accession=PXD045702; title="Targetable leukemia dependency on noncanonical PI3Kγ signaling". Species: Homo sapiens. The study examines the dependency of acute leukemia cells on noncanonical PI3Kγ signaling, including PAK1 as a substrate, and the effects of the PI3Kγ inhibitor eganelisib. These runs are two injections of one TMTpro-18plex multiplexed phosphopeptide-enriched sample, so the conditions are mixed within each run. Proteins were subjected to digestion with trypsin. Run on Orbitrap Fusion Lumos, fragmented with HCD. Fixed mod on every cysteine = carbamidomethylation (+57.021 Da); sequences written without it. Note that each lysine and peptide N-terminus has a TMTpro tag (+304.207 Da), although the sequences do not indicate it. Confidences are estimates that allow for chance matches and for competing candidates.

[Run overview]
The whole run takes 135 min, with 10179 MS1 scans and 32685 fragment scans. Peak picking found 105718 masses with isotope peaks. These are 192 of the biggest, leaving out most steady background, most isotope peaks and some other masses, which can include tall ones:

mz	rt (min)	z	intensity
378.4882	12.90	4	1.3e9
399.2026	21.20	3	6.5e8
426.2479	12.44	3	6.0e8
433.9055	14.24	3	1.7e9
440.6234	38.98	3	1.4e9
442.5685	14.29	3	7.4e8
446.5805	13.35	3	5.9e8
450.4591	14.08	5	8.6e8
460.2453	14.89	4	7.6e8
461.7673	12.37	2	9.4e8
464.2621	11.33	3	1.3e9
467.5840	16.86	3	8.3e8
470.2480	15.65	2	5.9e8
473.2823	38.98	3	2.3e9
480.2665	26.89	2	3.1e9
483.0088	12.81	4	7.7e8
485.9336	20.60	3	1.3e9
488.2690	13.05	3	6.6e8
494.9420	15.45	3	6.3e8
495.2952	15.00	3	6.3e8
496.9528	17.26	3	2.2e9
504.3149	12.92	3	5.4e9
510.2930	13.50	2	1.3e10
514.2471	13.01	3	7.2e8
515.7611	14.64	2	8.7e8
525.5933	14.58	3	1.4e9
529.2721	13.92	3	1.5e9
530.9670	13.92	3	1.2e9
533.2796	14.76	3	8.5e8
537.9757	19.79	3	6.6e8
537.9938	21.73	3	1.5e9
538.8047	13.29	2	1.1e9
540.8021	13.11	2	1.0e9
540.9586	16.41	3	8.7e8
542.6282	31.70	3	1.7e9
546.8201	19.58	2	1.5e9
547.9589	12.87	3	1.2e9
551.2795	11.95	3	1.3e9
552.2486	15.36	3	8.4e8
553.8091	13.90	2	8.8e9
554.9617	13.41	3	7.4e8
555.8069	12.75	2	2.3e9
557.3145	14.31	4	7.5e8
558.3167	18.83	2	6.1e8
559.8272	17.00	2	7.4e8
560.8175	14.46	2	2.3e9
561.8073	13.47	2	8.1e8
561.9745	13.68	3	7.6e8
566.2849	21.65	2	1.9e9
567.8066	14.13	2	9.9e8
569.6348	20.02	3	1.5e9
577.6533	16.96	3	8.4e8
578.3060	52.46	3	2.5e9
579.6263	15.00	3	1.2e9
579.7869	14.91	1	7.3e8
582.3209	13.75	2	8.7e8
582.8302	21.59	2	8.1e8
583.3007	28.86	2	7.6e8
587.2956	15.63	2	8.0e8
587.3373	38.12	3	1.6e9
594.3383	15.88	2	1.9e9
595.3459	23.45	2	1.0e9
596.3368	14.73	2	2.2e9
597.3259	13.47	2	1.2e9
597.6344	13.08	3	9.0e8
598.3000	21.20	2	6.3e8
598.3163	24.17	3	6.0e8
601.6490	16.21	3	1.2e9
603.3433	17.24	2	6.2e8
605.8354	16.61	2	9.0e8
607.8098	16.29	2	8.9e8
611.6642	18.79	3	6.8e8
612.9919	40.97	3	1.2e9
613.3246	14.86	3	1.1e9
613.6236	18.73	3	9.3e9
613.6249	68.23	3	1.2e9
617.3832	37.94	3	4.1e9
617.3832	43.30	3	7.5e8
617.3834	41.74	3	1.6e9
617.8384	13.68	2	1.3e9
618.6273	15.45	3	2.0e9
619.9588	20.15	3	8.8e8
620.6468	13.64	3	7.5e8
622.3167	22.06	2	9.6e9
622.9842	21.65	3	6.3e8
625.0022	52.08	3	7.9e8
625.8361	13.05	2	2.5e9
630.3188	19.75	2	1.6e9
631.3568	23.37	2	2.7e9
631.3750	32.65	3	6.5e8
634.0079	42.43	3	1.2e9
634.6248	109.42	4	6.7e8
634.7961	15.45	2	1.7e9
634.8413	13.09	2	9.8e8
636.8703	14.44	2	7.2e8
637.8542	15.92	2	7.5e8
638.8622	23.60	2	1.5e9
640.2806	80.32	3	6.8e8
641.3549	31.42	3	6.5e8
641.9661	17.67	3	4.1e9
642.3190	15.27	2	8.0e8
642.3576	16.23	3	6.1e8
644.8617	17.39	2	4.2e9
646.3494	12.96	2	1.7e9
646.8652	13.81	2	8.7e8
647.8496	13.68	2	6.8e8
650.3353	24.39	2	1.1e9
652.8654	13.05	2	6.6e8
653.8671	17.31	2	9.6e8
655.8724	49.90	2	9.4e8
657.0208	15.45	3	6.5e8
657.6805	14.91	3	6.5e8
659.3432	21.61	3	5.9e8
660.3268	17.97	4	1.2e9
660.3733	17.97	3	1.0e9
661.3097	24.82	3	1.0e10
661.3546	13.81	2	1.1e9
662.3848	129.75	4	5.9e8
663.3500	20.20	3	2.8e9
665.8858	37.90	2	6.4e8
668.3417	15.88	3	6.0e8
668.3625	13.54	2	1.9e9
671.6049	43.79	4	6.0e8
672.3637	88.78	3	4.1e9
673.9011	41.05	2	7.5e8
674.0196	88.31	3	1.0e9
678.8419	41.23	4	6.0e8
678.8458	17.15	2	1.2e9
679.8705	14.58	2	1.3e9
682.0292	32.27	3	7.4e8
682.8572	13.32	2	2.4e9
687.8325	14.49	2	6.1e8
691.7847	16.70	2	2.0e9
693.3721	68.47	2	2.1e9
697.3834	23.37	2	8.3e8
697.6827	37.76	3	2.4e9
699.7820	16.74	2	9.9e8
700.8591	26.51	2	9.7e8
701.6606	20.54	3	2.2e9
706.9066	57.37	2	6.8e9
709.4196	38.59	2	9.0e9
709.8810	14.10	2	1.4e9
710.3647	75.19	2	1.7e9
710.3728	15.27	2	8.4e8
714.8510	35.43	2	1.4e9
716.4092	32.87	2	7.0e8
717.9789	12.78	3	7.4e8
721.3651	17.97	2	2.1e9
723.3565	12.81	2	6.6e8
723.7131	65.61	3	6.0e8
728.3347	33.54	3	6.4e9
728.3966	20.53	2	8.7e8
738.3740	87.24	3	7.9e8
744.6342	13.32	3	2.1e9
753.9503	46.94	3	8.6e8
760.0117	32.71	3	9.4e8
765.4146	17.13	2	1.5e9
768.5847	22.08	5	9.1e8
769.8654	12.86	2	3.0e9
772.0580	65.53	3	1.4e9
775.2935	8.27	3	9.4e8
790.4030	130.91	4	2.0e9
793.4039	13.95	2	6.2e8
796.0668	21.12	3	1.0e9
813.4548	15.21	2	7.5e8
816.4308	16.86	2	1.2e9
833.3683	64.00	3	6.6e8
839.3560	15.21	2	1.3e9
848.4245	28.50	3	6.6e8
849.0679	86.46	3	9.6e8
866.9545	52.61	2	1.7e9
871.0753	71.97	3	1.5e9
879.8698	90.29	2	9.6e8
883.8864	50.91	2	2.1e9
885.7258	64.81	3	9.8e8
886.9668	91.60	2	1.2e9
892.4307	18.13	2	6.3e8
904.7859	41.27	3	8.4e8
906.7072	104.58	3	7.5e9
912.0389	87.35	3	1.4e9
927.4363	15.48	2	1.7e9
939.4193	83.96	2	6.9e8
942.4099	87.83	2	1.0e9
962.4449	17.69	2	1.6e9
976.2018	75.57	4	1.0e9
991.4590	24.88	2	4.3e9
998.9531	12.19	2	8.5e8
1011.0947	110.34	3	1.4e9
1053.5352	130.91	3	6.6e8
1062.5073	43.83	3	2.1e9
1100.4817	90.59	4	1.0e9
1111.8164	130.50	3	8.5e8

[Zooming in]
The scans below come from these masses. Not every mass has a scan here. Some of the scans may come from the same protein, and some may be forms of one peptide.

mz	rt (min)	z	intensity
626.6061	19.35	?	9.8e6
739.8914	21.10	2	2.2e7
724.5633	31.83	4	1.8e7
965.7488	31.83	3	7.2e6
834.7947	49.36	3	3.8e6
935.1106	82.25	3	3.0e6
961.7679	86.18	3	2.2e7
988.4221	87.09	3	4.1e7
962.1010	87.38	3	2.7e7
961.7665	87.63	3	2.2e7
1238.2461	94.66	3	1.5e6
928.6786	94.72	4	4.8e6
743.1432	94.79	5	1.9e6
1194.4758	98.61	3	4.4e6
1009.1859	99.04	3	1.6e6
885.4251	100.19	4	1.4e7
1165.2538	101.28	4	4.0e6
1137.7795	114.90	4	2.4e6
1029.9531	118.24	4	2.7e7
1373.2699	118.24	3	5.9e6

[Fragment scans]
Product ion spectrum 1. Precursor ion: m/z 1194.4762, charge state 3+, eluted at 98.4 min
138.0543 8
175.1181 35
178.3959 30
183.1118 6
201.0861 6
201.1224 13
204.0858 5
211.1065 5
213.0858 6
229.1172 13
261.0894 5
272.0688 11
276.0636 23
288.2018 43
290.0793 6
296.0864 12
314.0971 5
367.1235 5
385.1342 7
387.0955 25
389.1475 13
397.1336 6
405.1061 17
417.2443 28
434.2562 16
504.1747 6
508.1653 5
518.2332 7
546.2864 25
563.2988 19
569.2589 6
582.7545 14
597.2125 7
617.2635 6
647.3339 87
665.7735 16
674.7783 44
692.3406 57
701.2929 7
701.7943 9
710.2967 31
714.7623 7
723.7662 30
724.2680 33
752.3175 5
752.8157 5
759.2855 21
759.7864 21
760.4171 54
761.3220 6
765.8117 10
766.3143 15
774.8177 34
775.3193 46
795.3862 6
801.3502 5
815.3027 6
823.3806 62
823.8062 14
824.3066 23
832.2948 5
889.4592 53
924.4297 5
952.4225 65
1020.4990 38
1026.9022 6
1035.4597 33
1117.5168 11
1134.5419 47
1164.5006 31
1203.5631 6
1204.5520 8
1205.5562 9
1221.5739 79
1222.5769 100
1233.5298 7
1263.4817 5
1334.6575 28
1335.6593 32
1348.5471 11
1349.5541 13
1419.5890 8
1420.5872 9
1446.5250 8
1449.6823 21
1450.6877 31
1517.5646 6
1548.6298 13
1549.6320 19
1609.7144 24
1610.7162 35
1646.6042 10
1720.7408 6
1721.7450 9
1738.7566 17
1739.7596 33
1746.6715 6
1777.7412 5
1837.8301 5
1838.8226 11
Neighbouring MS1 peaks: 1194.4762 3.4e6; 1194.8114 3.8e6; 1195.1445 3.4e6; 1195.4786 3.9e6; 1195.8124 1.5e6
Putative IDs:
1. EEEMET(+79.97)ES(+79.97)DAEVECDLSNMEITEELR (0.99)
Assigned peaks: y1 at 175.12; y2 at 288.20; y3 at 417.24; y4 at 546.29; y5 at 647.33; y6 at 760.42; y7 at 889.46; y8 at 1020.50; y9 at 1134.54; y10 at 1221.57; y11 at 1334.66; y12 at 1449.68; y13 at 1609.71; y14 at 1738.76; y15 at 1837.83; b1 at 434.26; b2 at 563.30; b3 at 692.34; b4 at 823.38; b5 at 952.42; y9-NH3 at 1117.52; y10-H2O at 1203.56; y10-NH3 at 1204.55; y14-H2O at 1720.74; y14-NH3 at 1721.75; b6-H3PO4 at 1035.46; b7-H3PO4 at 1164.50; b9-H3PO4 at 1446.53; b10-H3PO4 at 1517.56; b11-H3PO4 at 1646.60; a4 at 795.39; a5 at 924.43; int. LS-H2O at 183.11; int. AE at 201.09; int. LS at 201.12; int. EV-H2O at 211.11; int. EV at 229.12; int. EM at 261.09; int. EC-H2O at 272.07; int. CD at 276.06; int. EC at 290.08; int. ECD-H2O at 387.10; int. VEC at 389.15; int. ECD at 405.11; int. VECD at 504.17; y10-NH3+i at 1205.56; y10+i at 1222.58; y11+i at 1335.66; y12+i at 1450.69; y13+i at 1610.72; y14+i at 1739.76

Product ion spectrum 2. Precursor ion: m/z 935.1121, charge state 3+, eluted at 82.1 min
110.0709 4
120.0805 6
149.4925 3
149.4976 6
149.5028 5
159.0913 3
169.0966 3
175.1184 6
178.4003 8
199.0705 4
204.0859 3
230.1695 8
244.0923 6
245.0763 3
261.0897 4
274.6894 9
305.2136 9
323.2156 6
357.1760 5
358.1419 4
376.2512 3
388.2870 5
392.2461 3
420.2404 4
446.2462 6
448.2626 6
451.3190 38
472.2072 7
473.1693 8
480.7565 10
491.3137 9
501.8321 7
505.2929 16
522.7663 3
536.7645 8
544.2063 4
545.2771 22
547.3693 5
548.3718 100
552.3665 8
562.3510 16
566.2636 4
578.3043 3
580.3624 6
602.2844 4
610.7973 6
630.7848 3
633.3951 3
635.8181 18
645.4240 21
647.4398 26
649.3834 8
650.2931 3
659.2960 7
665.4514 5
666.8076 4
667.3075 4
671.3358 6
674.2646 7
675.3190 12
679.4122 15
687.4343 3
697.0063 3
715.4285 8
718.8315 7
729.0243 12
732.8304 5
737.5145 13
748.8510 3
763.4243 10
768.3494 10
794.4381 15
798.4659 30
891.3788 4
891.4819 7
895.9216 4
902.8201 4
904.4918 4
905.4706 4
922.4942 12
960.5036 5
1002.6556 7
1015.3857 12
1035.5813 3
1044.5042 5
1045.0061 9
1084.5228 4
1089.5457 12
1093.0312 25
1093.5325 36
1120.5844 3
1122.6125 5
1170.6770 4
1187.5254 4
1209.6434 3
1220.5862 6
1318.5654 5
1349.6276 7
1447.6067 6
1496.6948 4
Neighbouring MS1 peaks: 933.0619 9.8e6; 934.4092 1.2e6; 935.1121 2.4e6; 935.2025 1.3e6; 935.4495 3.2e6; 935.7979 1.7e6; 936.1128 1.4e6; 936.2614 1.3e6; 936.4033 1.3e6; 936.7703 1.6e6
Putative IDs:
1. SVASNQS(+79.97)EMEFSSLQDMPK (0.99)
Assigned peaks: y1 at 451.32; y2 at 548.37; y2^2 at 274.69; y3 at 679.41; y4 at 794.44; y5 at 922.49; y6 at 1035.58; y7 at 1122.61; y8 at 1209.64; b1 at 392.25; b2 at 491.31; b3 at 562.35; b4 at 649.38; b5 at 763.42; b6 at 891.48; b8 at 1187.53; b9 at 1318.57; b10 at 1447.61; y5-H2O at 904.49; y5-NH3 at 905.47; b7-H3PO4 at 960.50; b8-H3PO4 at 1089.55; b9-H3PO4 at 1220.59; b10-H3PO4 at 1349.63; b11-H3PO4 at 1496.69; int. LQD at 357.18; Imm-F at 120.08; cleaved tag at 305.21

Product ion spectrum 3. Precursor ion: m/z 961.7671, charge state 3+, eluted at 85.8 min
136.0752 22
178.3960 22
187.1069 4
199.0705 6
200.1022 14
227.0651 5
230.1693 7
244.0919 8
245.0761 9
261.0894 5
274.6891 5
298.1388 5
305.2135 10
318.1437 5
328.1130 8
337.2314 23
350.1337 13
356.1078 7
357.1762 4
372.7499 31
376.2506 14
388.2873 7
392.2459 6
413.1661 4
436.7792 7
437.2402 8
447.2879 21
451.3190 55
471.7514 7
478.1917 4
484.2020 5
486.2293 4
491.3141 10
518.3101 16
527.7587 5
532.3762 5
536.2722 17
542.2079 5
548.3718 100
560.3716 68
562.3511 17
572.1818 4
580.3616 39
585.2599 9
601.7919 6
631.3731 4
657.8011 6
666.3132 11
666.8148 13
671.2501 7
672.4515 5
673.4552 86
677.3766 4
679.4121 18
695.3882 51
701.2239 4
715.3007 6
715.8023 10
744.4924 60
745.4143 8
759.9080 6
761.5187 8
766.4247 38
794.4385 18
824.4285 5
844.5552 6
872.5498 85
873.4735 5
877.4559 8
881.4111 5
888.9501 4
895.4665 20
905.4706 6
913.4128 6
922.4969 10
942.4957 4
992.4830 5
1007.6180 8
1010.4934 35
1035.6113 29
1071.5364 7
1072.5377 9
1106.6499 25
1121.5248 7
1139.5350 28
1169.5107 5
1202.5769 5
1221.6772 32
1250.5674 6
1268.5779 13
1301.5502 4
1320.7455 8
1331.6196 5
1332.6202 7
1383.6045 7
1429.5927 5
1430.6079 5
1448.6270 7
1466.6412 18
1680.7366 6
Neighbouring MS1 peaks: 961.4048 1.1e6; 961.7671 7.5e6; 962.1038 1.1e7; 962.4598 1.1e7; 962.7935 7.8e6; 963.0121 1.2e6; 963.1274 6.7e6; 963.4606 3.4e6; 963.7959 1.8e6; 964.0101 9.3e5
Against scan 2, this peptide measures about 79.96 Da heavier. Recurring here: that scan's b2, b3, y1, y2, y2^2, y3, y4 and y5.
Putative IDs:
1. SVAS(+79.97)NQS(+79.97)EMEFSSLQDMPK (0.99)
Assigned peaks: y1 at 451.32; y2 at 548.37; y2^2 at 274.69; y3 at 679.41; y4 at 794.44; y5 at 922.50; b1 at 392.25; b2 at 491.31; b3 at 562.35; y5-NH3 at 905.47; b4-H3PO4 at 631.37; b5-H3PO4 at 745.41; b6-H3PO4 at 873.47; b8-H3PO4 at 1169.51; b10-H3PO4 at 1429.59; cleaved tag at 305.21; b10-H3PO4+i at 1430.61

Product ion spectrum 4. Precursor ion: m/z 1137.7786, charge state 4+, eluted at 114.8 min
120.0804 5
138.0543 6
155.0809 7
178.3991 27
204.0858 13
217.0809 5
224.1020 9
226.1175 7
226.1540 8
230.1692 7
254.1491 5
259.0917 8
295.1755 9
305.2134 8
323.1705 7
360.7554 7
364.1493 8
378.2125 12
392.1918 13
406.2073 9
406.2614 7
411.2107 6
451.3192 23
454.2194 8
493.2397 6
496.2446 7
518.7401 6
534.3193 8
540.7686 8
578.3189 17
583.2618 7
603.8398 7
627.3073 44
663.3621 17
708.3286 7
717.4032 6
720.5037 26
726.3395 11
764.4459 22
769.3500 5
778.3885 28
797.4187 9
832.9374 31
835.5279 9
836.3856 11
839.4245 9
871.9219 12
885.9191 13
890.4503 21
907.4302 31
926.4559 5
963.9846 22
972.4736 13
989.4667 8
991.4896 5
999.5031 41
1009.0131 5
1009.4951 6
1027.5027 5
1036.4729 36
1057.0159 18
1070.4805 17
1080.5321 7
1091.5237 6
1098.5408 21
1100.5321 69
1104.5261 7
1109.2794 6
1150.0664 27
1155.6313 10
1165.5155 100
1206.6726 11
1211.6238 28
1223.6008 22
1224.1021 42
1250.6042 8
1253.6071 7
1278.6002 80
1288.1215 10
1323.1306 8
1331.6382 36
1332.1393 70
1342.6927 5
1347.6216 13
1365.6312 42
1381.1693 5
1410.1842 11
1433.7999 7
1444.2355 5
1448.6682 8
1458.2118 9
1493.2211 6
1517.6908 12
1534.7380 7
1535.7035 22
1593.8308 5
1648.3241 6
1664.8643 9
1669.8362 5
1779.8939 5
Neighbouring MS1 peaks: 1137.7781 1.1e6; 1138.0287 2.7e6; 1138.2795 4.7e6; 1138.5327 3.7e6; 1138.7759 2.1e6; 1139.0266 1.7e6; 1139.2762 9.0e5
Putative IDs:
1. TQEDEEEISTS(+79.97)PGVSEFVSDAFDACNLNQEDLRK (0.90)
Assigned peaks: y1 at 451.32; y3 at 720.50; y3^2 at 360.76; y4 at 835.53; y7 at 1206.67; y7^2 at 603.84; y9 at 1433.80; y9^2 at 717.40; y10 at 1593.83; y10^2 at 797.42; y11 at 1664.86; y11^2 at 832.94; y12 at 1779.89; y12^2 at 890.45; y13^2 at 963.98; y14^2 at 999.50; y15^2 at 1057.02; y16^2 at 1100.53; y17^2 at 1150.07; y18^2 at 1223.60; y19^2 at 1288.12; y20^2 at 1331.64; y21^2 at 1381.17; y23^2 at 1458.21; y23^3 at 972.47; b1 at 406.26; b2 at 534.32; b3 at 663.36; b4 at 778.39; b5 at 907.43; b6 at 1036.47; b7 at 1165.52; b8 at 1278.60; b9 at 1365.63; y16-H2O^2 at 1091.52; y20-NH3^2 at 1323.13; b9-H2O at 1347.62; b10-H2O at 1448.67; b11-H3PO4 at 1535.70; a8 at 1250.60; int. PG at 155.08; int. SE at 217.08; int. PGV at 254.15; int. EE at 259.09; int. SEF at 364.15; Imm-F at 120.08; cleaved tag at 305.21; y18^2+i at 1224.10; y20^2+i at 1332.14

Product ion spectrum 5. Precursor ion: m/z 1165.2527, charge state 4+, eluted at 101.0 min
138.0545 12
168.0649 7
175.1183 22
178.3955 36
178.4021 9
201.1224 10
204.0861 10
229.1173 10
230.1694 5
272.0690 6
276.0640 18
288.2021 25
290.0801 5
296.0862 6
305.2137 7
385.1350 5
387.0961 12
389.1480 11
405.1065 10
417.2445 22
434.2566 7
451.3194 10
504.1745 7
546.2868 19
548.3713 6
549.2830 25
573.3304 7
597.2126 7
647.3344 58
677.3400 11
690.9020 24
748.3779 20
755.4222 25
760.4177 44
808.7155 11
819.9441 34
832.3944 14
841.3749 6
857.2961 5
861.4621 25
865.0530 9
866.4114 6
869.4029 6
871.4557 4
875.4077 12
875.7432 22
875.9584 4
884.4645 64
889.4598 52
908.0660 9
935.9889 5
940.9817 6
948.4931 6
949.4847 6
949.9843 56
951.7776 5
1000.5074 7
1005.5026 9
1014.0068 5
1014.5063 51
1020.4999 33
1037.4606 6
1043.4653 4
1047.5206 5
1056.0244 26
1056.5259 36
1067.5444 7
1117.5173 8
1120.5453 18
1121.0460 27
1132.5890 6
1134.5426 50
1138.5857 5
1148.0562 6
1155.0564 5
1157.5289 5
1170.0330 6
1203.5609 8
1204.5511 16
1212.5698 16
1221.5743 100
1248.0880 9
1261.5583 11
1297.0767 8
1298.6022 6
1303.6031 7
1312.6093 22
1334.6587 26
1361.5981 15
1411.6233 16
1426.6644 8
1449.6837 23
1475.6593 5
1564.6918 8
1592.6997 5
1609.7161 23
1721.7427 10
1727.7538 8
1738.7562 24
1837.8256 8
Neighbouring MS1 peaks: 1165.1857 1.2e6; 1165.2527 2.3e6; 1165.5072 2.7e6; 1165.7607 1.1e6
Putative IDs:
1. EDQALSKEEEMET(+79.97)ES(+79.97)DAEVECDLSNMEITEELR isolated at M+1 (0.99)
Assigned peaks: y1 at 175.12; y2 at 288.20; y3 at 417.24; y4 at 546.29; y5 at 647.33; y6 at 760.42; y7 at 889.46; y8 at 1020.50; y9 at 1134.54; y10 at 1221.57; y11 at 1334.66; y12 at 1449.68; y13 at 1609.72; y14 at 1738.76; y15 at 1837.83; b1 at 434.26; b2 at 549.28; b3 at 677.34; b4 at 748.38; b5 at 861.46; b6 at 948.49; b7^2 at 690.90; b8^2 at 755.42; b9^2 at 819.94; b10^2 at 884.46; b11^2 at 949.98; b12^2 at 1014.51; y7-H2O at 871.46; y9-NH3 at 1117.52; y10-H2O at 1203.56; y10-NH3 at 1204.55; y13-NH3 at 1592.70; y14-NH3 at 1721.74; b10-NH3^2 at 875.96; b11-H2O^2 at 940.98; b12-H2O^2 at 1005.50; b13-H3PO4^2 at 1056.02; b14-H3PO4^2 at 1120.55; b16-H3PO4^2 at 1261.56; b17-H3PO4^2 at 1297.08; b18-H3PO4^2 at 1361.60; b20-H3PO4^2 at 1475.66; int. LS at 201.12; int. EV at 229.12; int. EC-H2O at 272.07; int. CD at 276.06; int. EC at 290.08; int. ECD-H2O at 387.10; int. VEC at 389.15; int. ECD at 405.11; int. VECD at 504.17; cleaved tag at 305.21; b13-H3PO4^2+i at 1056.53; b14-H3PO4^2+i at 1121.05

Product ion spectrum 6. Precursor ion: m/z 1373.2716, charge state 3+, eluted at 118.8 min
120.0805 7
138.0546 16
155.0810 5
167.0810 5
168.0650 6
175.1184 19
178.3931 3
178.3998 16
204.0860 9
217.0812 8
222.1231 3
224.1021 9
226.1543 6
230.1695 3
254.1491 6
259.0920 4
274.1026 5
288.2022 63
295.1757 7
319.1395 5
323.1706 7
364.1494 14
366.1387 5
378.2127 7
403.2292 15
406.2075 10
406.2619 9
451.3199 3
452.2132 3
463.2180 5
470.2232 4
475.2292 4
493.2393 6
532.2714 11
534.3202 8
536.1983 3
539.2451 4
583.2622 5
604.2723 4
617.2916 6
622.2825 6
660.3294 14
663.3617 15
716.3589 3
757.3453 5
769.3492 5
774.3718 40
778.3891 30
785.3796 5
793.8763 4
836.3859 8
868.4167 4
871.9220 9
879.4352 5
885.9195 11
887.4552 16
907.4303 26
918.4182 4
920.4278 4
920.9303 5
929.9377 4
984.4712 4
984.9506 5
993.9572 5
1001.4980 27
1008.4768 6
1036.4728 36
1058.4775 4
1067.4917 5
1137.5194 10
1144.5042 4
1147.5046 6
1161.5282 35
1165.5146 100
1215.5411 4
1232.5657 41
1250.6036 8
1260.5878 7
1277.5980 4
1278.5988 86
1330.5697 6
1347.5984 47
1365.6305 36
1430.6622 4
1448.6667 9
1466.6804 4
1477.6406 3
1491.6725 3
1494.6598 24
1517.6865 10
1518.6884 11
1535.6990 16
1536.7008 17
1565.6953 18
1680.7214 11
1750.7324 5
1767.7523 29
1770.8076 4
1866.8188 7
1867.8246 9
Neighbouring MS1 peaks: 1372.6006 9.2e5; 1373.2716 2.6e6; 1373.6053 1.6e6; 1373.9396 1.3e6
Putative IDs:
1. TQEDEEEISTS(+79.97)PGVSEFVSDAFDACNLNQEDLR isolated at M+2 (0.80)
2. TQEDEEEISTSPGVS(+79.97)EFVSDAFDACNLNQEDLR isolated at M+2 (0.15)
Same sequence; the site is what is uncertain.
Assigned peaks, taking the likeliest candidate: y1 at 175.12; y2 at 288.20; y3 at 403.23; y4 at 532.27; y5 at 660.33; y6 at 774.37; y7 at 887.46; y8 at 1001.50; y9 at 1161.53; y10 at 1232.57; y11 at 1347.60; y12 at 1494.66; y13 at 1565.70; y14 at 1680.72; y15 at 1767.75; y16 at 1866.82; b1 at 406.26; b2 at 534.32; b3 at 663.36; b4 at 778.39; b5 at 907.43; b6 at 1036.47; b7 at 1165.51; b8 at 1278.60; b9 at 1365.63; b10 at 1466.68; y6-NH3 at 757.35; y8-NH3 at 984.47; y9-NH3 at 1144.50; y10-NH3 at 1215.54; y11-NH3 at 1330.57; y12-NH3 at 1477.64; y15-NH3 at 1750.73; y27-H3PO4^2 at 1491.67; b7-H2O at 1147.50; b8-H2O at 1260.59; b10-H2O at 1448.67; b11-H3PO4 at 1535.70; a5 at 879.44; a6 at 1008.48; a7 at 1137.52; a8 at 1250.60; int. PG at 155.08; int. SE at 217.08; int. PGV at 254.15; int. EE at 259.09; int. SDA at 274.10; int. SEF at 364.15; int. VSEF at 463.22; int. PGVSE at 470.22; int. PGVSEF at 617.29; Imm-F at 120.08; b11-H3PO4+i at 1536.70; y16+i at 1867.82

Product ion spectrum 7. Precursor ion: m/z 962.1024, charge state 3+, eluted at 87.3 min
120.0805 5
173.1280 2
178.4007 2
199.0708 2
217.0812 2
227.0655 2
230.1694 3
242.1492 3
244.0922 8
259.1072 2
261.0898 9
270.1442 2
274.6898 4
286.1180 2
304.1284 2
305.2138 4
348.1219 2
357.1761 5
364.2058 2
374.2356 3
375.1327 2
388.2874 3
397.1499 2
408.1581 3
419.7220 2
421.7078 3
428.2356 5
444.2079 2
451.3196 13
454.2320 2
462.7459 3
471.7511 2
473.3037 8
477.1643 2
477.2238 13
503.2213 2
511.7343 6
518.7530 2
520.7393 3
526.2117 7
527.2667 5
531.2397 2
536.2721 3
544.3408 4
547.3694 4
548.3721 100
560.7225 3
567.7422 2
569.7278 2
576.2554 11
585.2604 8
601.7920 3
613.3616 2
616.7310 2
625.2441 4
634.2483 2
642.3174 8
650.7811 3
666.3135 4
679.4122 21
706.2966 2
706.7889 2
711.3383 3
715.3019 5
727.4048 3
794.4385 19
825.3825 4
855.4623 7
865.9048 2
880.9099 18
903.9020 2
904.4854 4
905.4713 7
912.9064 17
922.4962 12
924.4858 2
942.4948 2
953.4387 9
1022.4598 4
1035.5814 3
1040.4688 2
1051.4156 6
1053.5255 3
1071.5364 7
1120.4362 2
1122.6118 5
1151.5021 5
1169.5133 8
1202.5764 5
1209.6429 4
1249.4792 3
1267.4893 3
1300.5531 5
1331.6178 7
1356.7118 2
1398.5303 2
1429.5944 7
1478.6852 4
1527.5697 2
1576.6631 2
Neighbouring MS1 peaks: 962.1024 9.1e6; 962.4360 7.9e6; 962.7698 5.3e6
Putative IDs:
1. S(+79.97)VAS(+79.97)NQSEMEFSSLQDMPK isolated at M+1 (0.99)
Assigned peaks: y1 at 451.32; y2 at 548.37; y2^2 at 274.69; y3 at 679.41; y4 at 794.44; y5 at 922.50; y6 at 1035.58; y7 at 1122.61; y8 at 1209.64; y9 at 1356.71; b3 at 642.32; b6 at 1051.42; b8 at 1267.49; b9 at 1398.53; b10 at 1527.57; y5-H2O at 904.49; y5-NH3 at 905.47; b2-H3PO4 at 473.30; b3-H3PO4 at 544.34; b4-H3PO4 at 711.34; b5-H3PO4 at 825.38; b6-H3PO4 at 953.44; b7-H3PO4 at 1040.47; b7-H2O at 1120.44; b8-H3PO4 at 1169.51; b8-H2O at 1249.48; b9-H3PO4 at 1300.55; b10-H3PO4 at 1429.59; b11-H3PO4 at 1576.66; int. SE-H2O at 199.07; int. SE at 217.08; int. LQ at 242.15; int. QD at 244.09; int. EM at 261.09; int. SEM at 348.12; int. LQD at 357.18; int. QDM at 375.13; int. MEF at 408.16; int. SLQD at 444.21; int. SEME at 477.16; Imm-F at 120.08; cleaved tag at 305.21

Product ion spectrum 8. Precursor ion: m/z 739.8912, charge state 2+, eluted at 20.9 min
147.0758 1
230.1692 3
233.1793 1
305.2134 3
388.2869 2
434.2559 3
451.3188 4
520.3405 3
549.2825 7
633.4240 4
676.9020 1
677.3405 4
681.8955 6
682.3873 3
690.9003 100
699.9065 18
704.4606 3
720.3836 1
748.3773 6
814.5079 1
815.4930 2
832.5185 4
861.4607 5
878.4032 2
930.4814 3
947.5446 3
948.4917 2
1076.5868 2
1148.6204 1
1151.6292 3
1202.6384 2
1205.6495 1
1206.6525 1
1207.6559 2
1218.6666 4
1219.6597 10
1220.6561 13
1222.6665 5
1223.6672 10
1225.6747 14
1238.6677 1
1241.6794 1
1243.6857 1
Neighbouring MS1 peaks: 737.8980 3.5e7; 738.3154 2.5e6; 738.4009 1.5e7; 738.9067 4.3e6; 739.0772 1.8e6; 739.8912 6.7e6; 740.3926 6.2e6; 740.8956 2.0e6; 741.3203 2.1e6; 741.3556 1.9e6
Putative IDs:
1. EDQALS(+79.97)K (0.99)
Assigned peaks: y1 at 451.32; b1 at 434.26; b2 at 549.28; b3 at 677.34; b4 at 748.38; b5 at 861.46; y2-H3PO4 at 520.34; y3-H3PO4 at 633.42; y4-H3PO4 at 704.46; y5-H3PO4 at 832.52; y6-H3PO4 at 947.54; a4 at 720.38; prec-H3PO4^2 at 690.90; cleaved tag at 305.21

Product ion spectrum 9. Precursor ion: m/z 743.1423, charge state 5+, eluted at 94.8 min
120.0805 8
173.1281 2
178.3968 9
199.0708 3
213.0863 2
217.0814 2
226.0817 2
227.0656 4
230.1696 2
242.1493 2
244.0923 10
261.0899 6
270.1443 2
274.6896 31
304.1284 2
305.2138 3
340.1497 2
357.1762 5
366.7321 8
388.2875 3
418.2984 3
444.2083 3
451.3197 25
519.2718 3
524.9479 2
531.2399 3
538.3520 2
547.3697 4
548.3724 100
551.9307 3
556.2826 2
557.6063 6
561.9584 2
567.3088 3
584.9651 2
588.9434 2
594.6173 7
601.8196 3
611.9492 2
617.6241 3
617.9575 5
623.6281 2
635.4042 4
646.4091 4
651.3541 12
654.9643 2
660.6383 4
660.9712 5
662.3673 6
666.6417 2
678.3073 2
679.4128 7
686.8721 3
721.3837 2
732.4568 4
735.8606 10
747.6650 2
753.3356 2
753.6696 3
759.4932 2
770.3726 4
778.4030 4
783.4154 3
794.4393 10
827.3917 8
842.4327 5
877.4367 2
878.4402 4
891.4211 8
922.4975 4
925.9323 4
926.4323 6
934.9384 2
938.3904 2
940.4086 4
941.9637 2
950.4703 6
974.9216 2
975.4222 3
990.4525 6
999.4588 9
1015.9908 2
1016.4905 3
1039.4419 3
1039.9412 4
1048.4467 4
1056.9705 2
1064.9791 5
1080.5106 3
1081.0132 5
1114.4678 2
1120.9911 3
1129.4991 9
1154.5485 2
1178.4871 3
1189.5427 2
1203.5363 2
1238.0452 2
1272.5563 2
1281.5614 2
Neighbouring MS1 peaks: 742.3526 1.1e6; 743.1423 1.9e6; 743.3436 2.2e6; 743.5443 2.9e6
Compared with scan 3, this peptide measures about 828.40 Da heavier. The peaks in common include scan 3's y1, y2, y2^2, y3, y4 and y5.
Putative IDs:
1. LEDSEVRS(+79.97)VAS(+79.97)NQSEMEFSSLQDMPK (0.98)
Assigned peaks: y1 at 451.32; y2 at 548.37; y2^2 at 274.69; y3 at 679.41; y4 at 794.44; y5 at 922.50; b1 at 418.30; b3 at 662.37; b5 at 878.44; b7^2 at 567.31; b10^2 at 735.86; b13^2 at 940.41; b15^2 at 1048.45; b17^2 at 1178.49; b8-H3PO4^2 at 601.82; b9-H3PO4^2 at 651.35; b10-H3PO4^2 at 686.87; b11-H3PO4^2 at 770.37; b12-H3PO4^2 at 827.39; b13-H3PO4^2 at 891.42; b14-H3PO4^2 at 934.94; b14-H2O^2 at 974.92; b14-NH3^2 at 975.42; b15-H3PO4^2 at 999.46; b15-H2O^2 at 1039.44; b15-NH3^2 at 1039.94; b16-H3PO4^2 at 1064.98; b17-H3PO4^2 at 1129.50; int. SE-H2O at 199.07; int. SE at 217.08; int. LQ at 242.15; int. QD at 244.09; int. EM at 261.09; int. LQD at 357.18; int. SLQD at 444.21; Imm-F at 120.08; cleaved tag at 305.21

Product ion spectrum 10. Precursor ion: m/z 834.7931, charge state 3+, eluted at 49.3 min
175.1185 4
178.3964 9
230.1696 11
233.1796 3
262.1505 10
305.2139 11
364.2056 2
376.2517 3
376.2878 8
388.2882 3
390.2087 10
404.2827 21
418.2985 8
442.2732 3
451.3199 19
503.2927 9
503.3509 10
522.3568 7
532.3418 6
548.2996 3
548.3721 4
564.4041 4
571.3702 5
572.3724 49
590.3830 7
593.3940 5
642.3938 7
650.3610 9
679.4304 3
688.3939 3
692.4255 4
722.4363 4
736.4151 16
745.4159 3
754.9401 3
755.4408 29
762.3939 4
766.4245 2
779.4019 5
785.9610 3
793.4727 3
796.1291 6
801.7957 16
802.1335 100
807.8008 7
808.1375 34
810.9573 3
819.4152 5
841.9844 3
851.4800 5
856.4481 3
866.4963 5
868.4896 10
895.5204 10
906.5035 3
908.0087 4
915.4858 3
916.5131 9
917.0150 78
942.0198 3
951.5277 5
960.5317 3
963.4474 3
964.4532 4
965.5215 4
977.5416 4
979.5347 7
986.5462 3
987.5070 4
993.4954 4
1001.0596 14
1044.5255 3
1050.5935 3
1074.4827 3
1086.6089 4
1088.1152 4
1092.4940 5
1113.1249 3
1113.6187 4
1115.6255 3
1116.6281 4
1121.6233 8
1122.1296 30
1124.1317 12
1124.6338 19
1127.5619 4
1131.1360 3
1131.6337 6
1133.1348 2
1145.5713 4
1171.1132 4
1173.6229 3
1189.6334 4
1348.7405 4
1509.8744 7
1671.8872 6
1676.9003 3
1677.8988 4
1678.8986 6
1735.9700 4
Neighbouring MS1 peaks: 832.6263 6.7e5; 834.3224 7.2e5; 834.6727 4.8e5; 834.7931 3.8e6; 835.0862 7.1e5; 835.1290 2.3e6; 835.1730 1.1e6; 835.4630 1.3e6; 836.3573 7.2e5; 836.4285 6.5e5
Putative IDs:
1. VVS(+79.97)PPEPEKEEAAK (0.99)
Assigned peaks: y1 at 451.32; y2 at 522.36; y3 at 593.39; y4 at 722.44; y5 at 851.48; y6^2 at 642.39; y8 at 1509.87; y8^2 at 755.44; y10 at 1735.97; y10^2 at 868.49; y11^2 at 917.02; b1 at 404.28; b2 at 503.35; b6 at 993.50; y9-H2O^2 at 810.96; y11-H2O^2 at 908.01; y12-H3PO4^2 at 951.53; y13-H3PO4^2 at 1001.06; b3-H3PO4 at 572.37; b6-H3PO4 at 895.52; b8-H3PO4 at 1121.62; b10-H3PO4^2 at 841.98; b11-H3PO4^2 at 906.50; b12-H3PO4^2 at 942.02; b13-H3PO4^2 at 977.54; a1 at 376.29; prec-H3PO4^3 at 802.13; cleaved tag at 305.21

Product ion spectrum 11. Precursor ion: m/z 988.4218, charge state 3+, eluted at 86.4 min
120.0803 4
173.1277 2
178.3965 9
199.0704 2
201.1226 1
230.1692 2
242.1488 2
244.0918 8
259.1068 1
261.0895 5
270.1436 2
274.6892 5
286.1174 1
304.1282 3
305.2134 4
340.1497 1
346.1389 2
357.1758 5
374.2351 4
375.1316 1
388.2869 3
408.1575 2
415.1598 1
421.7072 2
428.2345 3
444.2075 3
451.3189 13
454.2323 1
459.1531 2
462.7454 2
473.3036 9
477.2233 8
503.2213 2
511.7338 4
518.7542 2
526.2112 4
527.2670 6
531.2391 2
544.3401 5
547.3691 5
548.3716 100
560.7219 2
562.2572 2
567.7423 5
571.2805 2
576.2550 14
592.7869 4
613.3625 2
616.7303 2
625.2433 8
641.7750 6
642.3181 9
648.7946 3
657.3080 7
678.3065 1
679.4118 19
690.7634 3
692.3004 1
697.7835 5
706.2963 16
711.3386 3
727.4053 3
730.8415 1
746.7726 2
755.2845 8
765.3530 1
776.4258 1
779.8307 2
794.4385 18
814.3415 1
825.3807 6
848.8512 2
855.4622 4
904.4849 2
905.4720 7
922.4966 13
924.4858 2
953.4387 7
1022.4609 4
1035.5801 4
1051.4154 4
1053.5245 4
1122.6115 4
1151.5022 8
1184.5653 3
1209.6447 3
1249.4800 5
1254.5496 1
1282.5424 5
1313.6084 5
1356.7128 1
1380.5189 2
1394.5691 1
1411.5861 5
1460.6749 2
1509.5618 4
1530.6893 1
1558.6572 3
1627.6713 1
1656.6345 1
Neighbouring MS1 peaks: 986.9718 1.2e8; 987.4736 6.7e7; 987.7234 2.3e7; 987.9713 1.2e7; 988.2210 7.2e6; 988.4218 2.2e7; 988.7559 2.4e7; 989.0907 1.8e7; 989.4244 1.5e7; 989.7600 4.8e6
Against scan 3, this peptide measures about 79.96 Da heavier. Shared peaks include scan 3's y1, y2, y2^2, y3, y4 and y5. Shifted by that mass: scan 3's b2 to 571.28, b3 to 642.32.
Putative IDs:
1. S(+79.97)VAS(+79.97)NQS(+79.97)EMEFSSLQDMPK (0.99)
Assigned peaks: y1 at 451.32; y2 at 548.37; y2^2 at 274.69; y3 at 679.41; y4 at 794.44; y5 at 922.50; y6 at 1035.58; y7 at 1122.61; y8 at 1209.64; y9 at 1356.71; b2 at 571.28; b3 at 642.32; b6 at 1051.42; y4-H2O at 776.43; y5-H2O at 904.48; y5-NH3 at 905.47; b2-H3PO4 at 473.30; b3-H3PO4 at 544.34; b4-H3PO4 at 711.34; b5-H3PO4 at 825.38; b6-H3PO4 at 953.44; b8-H3PO4 at 1249.48; b9-H3PO4 at 1380.52; b10-H3PO4 at 1509.56; b11-H3PO4 at 1656.63; int. SL-CO at 173.13; int. SL at 201.12; int. LQ at 242.15; int. QD at 244.09; int. EM at 261.09; int. LQD at 357.18; int. QDM at 375.13; int. MEF at 408.16; int. SLQD at 444.21; Imm-F at 120.08; cleaved tag at 305.21

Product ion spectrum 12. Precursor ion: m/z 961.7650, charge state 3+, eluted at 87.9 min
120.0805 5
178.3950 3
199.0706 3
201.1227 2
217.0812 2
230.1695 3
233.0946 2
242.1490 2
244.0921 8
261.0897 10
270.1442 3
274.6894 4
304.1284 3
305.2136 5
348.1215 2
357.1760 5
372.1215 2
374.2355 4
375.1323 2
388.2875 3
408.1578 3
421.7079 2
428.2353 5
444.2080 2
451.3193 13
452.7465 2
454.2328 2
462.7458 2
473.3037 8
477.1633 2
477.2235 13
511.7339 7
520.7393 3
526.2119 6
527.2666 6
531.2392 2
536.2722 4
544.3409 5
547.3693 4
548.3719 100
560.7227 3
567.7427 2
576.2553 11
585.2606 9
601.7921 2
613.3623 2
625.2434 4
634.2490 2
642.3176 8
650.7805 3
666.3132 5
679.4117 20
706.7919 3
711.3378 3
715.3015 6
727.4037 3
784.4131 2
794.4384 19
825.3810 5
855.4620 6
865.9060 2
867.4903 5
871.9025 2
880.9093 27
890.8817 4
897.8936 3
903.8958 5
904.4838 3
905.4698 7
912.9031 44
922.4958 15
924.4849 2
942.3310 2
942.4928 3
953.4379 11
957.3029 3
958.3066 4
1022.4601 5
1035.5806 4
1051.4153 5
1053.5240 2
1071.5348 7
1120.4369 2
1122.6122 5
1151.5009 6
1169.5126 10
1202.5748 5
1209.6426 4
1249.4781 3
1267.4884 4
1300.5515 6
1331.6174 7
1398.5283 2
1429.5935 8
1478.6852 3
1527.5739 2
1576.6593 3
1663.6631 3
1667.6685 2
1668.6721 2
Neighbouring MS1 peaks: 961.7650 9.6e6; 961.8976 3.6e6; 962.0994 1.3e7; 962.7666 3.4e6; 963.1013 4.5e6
The same precursor as scan 3, but 2 min later. A modification may sit on another residue here, which would move the fragments between the two sites. Recurring here: scan 3's y1, y2, y2^2, y3, y4 and y5.
Putative IDs:
1. S(+79.97)VAS(+79.97)NQSEMEFSSLQDMPK (0.99)
Assigned peaks: y1 at 451.32; y2 at 548.37; y2^2 at 274.69; y3 at 679.41; y4 at 794.44; y5 at 922.50; y6 at 1035.58; y7 at 1122.61; y8 at 1209.64; b3 at 642.32; b6 at 1051.42; b8 at 1267.49; b9 at 1398.53; b10 at 1527.57; y5-H2O at 904.48; y5-NH3 at 905.47; y5-H2O^2 at 452.75; b2-H3PO4 at 473.30; b3-H3PO4 at 544.34; b4-H3PO4 at 711.34; b5-H3PO4 at 825.38; b6-H3PO4 at 953.44; b7-H2O at 1120.44; b8-H3PO4 at 1169.51; b8-H2O at 1249.48; b9-H3PO4 at 1300.55; b10-H3PO4 at 1429.59; b11-H3PO4 at 1576.66; int. SE-H2O at 199.07; int. SL at 201.12; int. SE at 217.08; int. EM-CO at 233.09; int. LQ at 242.15; int. QD at 244.09; int. EM at 261.09; int. SEM at 348.12; int. LQD at 357.18; int. QDM at 375.13; int. MEF at 408.16; int. SLQD at 444.21; int. SEME at 477.16; Imm-F at 120.08; cleaved tag at 305.21

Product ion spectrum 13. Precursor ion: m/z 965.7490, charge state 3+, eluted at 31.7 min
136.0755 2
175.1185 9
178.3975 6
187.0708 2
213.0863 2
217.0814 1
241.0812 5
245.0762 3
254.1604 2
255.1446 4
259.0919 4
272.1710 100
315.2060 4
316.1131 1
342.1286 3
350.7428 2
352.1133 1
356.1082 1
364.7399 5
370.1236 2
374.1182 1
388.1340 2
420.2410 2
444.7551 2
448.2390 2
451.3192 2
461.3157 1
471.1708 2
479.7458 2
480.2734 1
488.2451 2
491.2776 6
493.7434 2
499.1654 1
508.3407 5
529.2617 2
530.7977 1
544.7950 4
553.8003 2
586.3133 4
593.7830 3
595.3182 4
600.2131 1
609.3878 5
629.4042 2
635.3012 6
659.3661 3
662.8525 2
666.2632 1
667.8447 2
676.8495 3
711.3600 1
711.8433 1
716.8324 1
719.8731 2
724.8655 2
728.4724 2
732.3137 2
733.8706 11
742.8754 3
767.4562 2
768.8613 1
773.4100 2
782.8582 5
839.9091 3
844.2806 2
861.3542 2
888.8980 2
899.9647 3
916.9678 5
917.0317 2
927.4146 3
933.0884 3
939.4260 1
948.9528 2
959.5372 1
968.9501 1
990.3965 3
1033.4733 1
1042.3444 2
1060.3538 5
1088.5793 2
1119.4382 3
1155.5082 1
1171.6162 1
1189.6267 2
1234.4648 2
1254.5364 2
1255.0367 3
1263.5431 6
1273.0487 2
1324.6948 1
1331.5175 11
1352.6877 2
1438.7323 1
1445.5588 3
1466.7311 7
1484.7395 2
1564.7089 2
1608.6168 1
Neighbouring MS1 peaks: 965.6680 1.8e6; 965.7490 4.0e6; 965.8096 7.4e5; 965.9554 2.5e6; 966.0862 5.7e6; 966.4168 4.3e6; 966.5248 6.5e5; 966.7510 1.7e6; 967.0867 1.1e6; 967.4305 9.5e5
Putative IDs:
1. RVS(+79.97)VCAETYNPDEEEEDTDPR (0.99)
Assigned peaks: y1 at 175.12; y2 at 272.17; y4 at 488.25; y6 at 732.31; y7 at 861.35; y8 at 990.40; y9 at 1119.44; y10 at 1234.46; y11 at 1331.52; y11^2 at 666.26; y12 at 1445.56; y13 at 1608.62; b1 at 461.32; b5^2 at 493.74; b6^2 at 529.26; b7^2 at 593.78; b10 at 1564.71; b10^2 at 782.86; b12^2 at 888.90; y2-H2O at 254.16; y2-NH3 at 255.14; b3-H3PO4 at 629.40; b3-H3PO4^2 at 315.21; b4-H3PO4 at 728.47; b4-H3PO4^2 at 364.74; b5-H3PO4^2 at 444.76; b6-H3PO4 at 959.54; b6-H3PO4^2 at 480.27; b7-H3PO4 at 1088.58; b7-H3PO4^2 at 544.80; b8-H3PO4 at 1189.63; b8-H3PO4^2 at 595.32; b8-H2O^2 at 635.30; b9-H3PO4 at 1352.69; b9-H3PO4^2 at 676.85; b9-H2O^2 at 716.83; b10-H3PO4 at 1466.73; b10-H3PO4^2 at 733.87; b12-H3PO4^2 at 839.91; b14-H3PO4^2 at 968.95; b15-H3PO4^2 at 1033.47; b17-H3PO4^2 at 1155.51; b19-H3PO4^2 at 1263.54; prec-H3PO4^3 at 933.09; int. PD at 213.09; int. DT at 217.08; int. EE-H2O at 241.08; int. DE at 245.08; int. EE at 259.09; int. PDE at 342.13; int. DEE-H2O at 356.11; int. EEE-H2O at 370.12; int. DEE at 374.12; int. EEE at 388.13; int. PDEE at 471.17; int. PDEEE at 600.21; Imm-Y at 136.08

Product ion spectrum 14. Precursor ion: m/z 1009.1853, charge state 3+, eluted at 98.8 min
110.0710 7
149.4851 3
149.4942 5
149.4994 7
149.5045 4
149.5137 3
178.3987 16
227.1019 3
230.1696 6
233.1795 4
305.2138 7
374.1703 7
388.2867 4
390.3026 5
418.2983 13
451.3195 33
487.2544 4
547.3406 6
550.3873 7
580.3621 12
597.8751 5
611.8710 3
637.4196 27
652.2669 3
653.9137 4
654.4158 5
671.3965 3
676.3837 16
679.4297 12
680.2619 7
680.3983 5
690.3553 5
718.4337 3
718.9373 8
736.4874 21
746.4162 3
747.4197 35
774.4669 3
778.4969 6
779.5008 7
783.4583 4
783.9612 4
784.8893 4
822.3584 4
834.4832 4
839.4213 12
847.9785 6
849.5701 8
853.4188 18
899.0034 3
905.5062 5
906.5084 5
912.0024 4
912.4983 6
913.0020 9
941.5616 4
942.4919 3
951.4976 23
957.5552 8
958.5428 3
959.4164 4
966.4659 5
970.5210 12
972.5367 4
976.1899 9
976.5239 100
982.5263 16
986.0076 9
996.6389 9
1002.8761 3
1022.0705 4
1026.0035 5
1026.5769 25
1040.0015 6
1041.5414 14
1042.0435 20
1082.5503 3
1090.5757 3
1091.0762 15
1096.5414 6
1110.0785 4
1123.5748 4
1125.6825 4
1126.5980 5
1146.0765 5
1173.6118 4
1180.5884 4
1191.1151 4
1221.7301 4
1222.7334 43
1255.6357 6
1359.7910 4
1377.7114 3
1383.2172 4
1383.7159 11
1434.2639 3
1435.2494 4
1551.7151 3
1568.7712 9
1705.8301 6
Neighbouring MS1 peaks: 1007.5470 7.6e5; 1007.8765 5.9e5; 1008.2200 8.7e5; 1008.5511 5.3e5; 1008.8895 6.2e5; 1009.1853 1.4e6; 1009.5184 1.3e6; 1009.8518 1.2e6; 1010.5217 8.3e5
Putative IDs:
1. IEEAPLS(+79.97)PSENDHPEFIVSVK (0.95)
Assigned peaks: y1 at 451.32; y2 at 550.39; y3 at 637.42; y4 at 736.49; y5 at 849.57; y6 at 996.64; y7 at 1125.68; y8 at 1222.73; y8^2 at 611.87; y9 at 1359.79; y9^2 at 680.40; y14^2 at 951.50; b1 at 418.30; b2 at 547.34; b3 at 676.38; b4 at 747.42; b6 at 957.56; b11 at 1551.72; y9-H2O^2 at 671.40; y14-H2O^2 at 942.49; y15-H3PO4^2 at 986.01; y17-H3PO4^2 at 1091.08; y18-H3PO4^2 at 1126.60; y19-H3PO4^2 at 1191.12; y20-H3PO4^2 at 1255.64; b7-H3PO4 at 1026.58; b12-H3PO4 at 1568.77; b13-H3PO4 at 1705.83; b13-H3PO4^2 at 853.42; b15-H3PO4^2 at 966.47; b16-H3PO4^2 at 1040.00; b17-H3PO4^2 at 1096.54; b18-H3PO4^2 at 1146.08; a1 at 390.30; prec-H3PO4^3 at 976.52; int. PE at 227.10; int. PEF at 374.17; int. PEFI at 487.25; int. PSENDH at 680.26; Imm-H at 110.07; cleaved tag at 305.21

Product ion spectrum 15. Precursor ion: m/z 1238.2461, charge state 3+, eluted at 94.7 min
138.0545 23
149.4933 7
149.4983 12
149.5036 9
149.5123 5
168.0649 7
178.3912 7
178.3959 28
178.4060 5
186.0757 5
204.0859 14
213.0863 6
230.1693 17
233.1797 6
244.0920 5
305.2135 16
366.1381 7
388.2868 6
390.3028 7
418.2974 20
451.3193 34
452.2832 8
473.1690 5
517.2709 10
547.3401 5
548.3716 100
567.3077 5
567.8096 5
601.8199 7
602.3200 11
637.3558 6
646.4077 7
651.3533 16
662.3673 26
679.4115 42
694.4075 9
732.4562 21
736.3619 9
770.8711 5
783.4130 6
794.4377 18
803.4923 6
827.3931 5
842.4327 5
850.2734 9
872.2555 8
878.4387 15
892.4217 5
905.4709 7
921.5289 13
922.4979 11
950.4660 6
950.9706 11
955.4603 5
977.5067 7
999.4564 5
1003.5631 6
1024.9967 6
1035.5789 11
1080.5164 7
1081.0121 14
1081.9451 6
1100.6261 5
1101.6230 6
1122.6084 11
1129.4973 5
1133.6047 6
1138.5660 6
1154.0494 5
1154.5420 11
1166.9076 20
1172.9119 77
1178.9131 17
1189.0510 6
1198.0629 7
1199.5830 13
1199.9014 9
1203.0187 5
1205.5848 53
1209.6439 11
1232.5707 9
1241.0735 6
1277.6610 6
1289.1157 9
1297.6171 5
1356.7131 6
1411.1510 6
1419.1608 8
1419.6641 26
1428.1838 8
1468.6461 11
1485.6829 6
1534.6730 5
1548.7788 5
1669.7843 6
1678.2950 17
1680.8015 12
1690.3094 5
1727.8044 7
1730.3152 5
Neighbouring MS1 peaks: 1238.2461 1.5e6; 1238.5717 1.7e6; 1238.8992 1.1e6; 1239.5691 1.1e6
Putative IDs:
1. LEDSEVRS(+79.97)VAS(+79.97)NQSEMEFSSLQDMPK isolated at M+1 (0.80)
2. LEDSEVRS(+79.97)VASNQS(+79.97)EMEFSSLQDMPK isolated at M+1 (0.05)
Same sequence; the site is what is uncertain.
Assigned peaks, taking the likeliest candidate: y1 at 451.32; y2 at 548.37; y3 at 679.41; y4 at 794.44; y5 at 922.50; y6 at 1035.58; y7 at 1122.61; y8 at 1209.64; y9 at 1356.71; b1 at 418.30; b2 at 547.34; b3 at 662.37; b5 at 878.44; b6 at 977.51; b7 at 1133.60; b7^2 at 567.31; y5-NH3 at 905.47; b8-H3PO4^2 at 601.82; b9-H3PO4^2 at 651.35; b12-H3PO4^2 at 827.39; b15-H3PO4^2 at 999.46; b17-H3PO4^2 at 1129.50; a1 at 390.30; cleaved tag at 305.21; b7^2+i at 567.81; b8-H3PO4^2+i at 602.32

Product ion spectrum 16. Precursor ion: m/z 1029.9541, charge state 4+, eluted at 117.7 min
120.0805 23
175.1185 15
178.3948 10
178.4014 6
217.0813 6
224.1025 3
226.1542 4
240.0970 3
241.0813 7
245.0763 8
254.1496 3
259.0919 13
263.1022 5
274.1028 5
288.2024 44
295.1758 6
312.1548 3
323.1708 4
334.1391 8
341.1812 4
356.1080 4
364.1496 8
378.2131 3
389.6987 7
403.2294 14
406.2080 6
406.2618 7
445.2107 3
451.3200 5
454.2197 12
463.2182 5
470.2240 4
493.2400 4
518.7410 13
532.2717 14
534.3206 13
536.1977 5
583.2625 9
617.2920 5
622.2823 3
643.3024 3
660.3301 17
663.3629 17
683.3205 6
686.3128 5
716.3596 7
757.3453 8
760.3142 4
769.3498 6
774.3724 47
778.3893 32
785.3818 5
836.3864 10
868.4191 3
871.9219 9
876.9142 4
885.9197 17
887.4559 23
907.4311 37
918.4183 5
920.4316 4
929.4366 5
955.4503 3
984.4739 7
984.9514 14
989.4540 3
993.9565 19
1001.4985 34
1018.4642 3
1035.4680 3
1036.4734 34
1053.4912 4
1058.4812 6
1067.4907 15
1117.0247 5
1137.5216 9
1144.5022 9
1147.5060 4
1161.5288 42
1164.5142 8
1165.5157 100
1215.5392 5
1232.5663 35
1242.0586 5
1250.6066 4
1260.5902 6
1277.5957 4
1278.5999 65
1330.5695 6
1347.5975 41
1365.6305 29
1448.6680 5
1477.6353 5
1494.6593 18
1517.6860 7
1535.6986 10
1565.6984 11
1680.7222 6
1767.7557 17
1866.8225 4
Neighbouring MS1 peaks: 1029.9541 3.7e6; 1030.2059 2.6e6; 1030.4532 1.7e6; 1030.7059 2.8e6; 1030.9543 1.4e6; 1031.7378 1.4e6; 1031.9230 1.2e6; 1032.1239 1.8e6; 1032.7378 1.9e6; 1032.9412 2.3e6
Putative IDs:
1. TQEDEEEISTS(+79.97)PGVSEFVSDAFDACNLNQEDLR isolated at M+1 (0.85)
2. TQEDEEEIST(+79.97)SPGVSEFVSDAFDACNLNQEDLR isolated at M+1 (0.10)
3. TQEDEEEISTSPGVS(+79.97)EFVSDAFDACNLNQEDLR isolated at M+1 (0.05)
Same sequence; the site is what is uncertain.
Assigned peaks, taking the likeliest candidate: y1 at 175.12; y2 at 288.20; y3 at 403.23; y4 at 532.27; y5 at 660.33; y6 at 774.37; y7 at 887.46; y8 at 1001.50; y9 at 1161.53; y10 at 1232.57; y11 at 1347.60; y12 at 1494.66; y13 at 1565.70; y14 at 1680.72; y15 at 1767.76; y16 at 1866.82; y22^2 at 1242.06; b1 at 406.26; b2 at 534.32; b3 at 663.36; b4 at 778.39; b5 at 907.43; b6 at 1036.47; b7 at 1165.52; b8 at 1278.60; b9 at 1365.63; y5-NH3 at 643.30; y6-NH3 at 757.35; y8-NH3 at 984.47; y9-NH3 at 1144.50; y10-NH3 at 1215.54; y11-NH3 at 1330.57; y12-NH3 at 1477.64; b6-H2O at 1018.46; b7-H2O at 1147.51; b8-H2O at 1260.59; b10-H2O at 1448.67; b11-H3PO4 at 1535.70; a7 at 1137.52; a8 at 1250.61; int. SE at 217.08; int. EE-H2O at 241.08; int. ED at 245.08; int. PGV at 254.15; int. EE at 259.09; int. FD at 263.10; int. SDA at 274.10; int. DAF at 334.14; int. PGVS at 341.18; int. SEF at 364.15; int. VSEF at 463.22; int. PGVSE at 470.22; int. PGVSEF at 617.29; Imm-F at 120.08

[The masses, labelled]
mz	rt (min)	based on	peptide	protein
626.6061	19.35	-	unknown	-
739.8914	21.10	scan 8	EDQALS(+79.97)K	GEMIN8
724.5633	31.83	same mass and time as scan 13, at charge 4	RVS(+79.97)VCAETYNPDEEEEDTDPR	PRKAR2A
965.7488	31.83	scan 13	RVS(+79.97)VCAETYNPDEEEEDTDPR	PRKAR2A
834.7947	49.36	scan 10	VVS(+79.97)PPEPEKEEAAK	CCAR2
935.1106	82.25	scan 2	SVASNQS(+79.97)EMEFSSLQDMPK	CCAR2
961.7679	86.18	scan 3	SVAS(+79.97)NQS(+79.97)EMEFSSLQDMPK	CCAR2
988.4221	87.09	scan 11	S(+79.97)VAS(+79.97)NQS(+79.97)EMEFSSLQDMPK	CCAR2
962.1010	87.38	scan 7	S(+79.97)VAS(+79.97)NQSEMEFSSLQDMPK isolated at M+1	CCAR2
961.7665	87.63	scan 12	S(+79.97)VAS(+79.97)NQSEMEFSSLQDMPK	CCAR2
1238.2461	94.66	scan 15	LEDSEVRS(+79.97)VAS(+79.97)NQSEMEFSSLQDMPK isolated at M+1 (site uncertain)	CCAR2
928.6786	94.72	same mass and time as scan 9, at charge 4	LEDSEVRS(+79.97)VAS(+79.97)NQSEMEFSSLQDMPK	CCAR2
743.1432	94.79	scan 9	LEDSEVRS(+79.97)VAS(+79.97)NQSEMEFSSLQDMPK	CCAR2
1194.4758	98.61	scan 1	EEEMET(+79.97)ES(+79.97)DAEVECDLSNMEITEELR	GEMIN8
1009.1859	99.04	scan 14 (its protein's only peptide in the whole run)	IEEAPLS(+79.97)PSENDHPEFIVSVK	XBP1 (rests on one peptide)
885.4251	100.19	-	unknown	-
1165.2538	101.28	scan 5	EDQALSKEEEMET(+79.97)ES(+79.97)DAEVECDLSNMEITEELR isolated at M+1	GEMIN8
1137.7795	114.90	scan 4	TQEDEEEISTS(+79.97)PGVSEFVSDAFDACNLNQEDLRK	SYAP1
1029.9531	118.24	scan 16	TQEDEEEISTS(+79.97)PGVSEFVSDAFDACNLNQEDLR isolated at M+1 (site uncertain)	SYAP1
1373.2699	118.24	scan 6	TQEDEEEISTS(+79.97)PGVSEFVSDAFDACNLNQEDLR isolated at M+2 (site uncertain)	SYAP1

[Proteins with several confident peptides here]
- Scans 1, 5 and 8: 3 peptides of Gem-associated protein 8 (GEMIN8, Q9NWZ8). These scans cover residues 112-144 of its 242 residues.
- Scans 2, 3, 7, 9, 10, 11, 12 and 15: 3 peptides of Cell cycle and apoptosis regulator protein 2 (CCAR2, Q8N163). These scans cover residues 567-580 and 668-693 of its 923 residues.
- Scans 4, 6 and 16: 2 peptides of Synapse-associated protein 1 (SYAP1, Q96A49). These scans cover residues 259-292 of its 352 residues.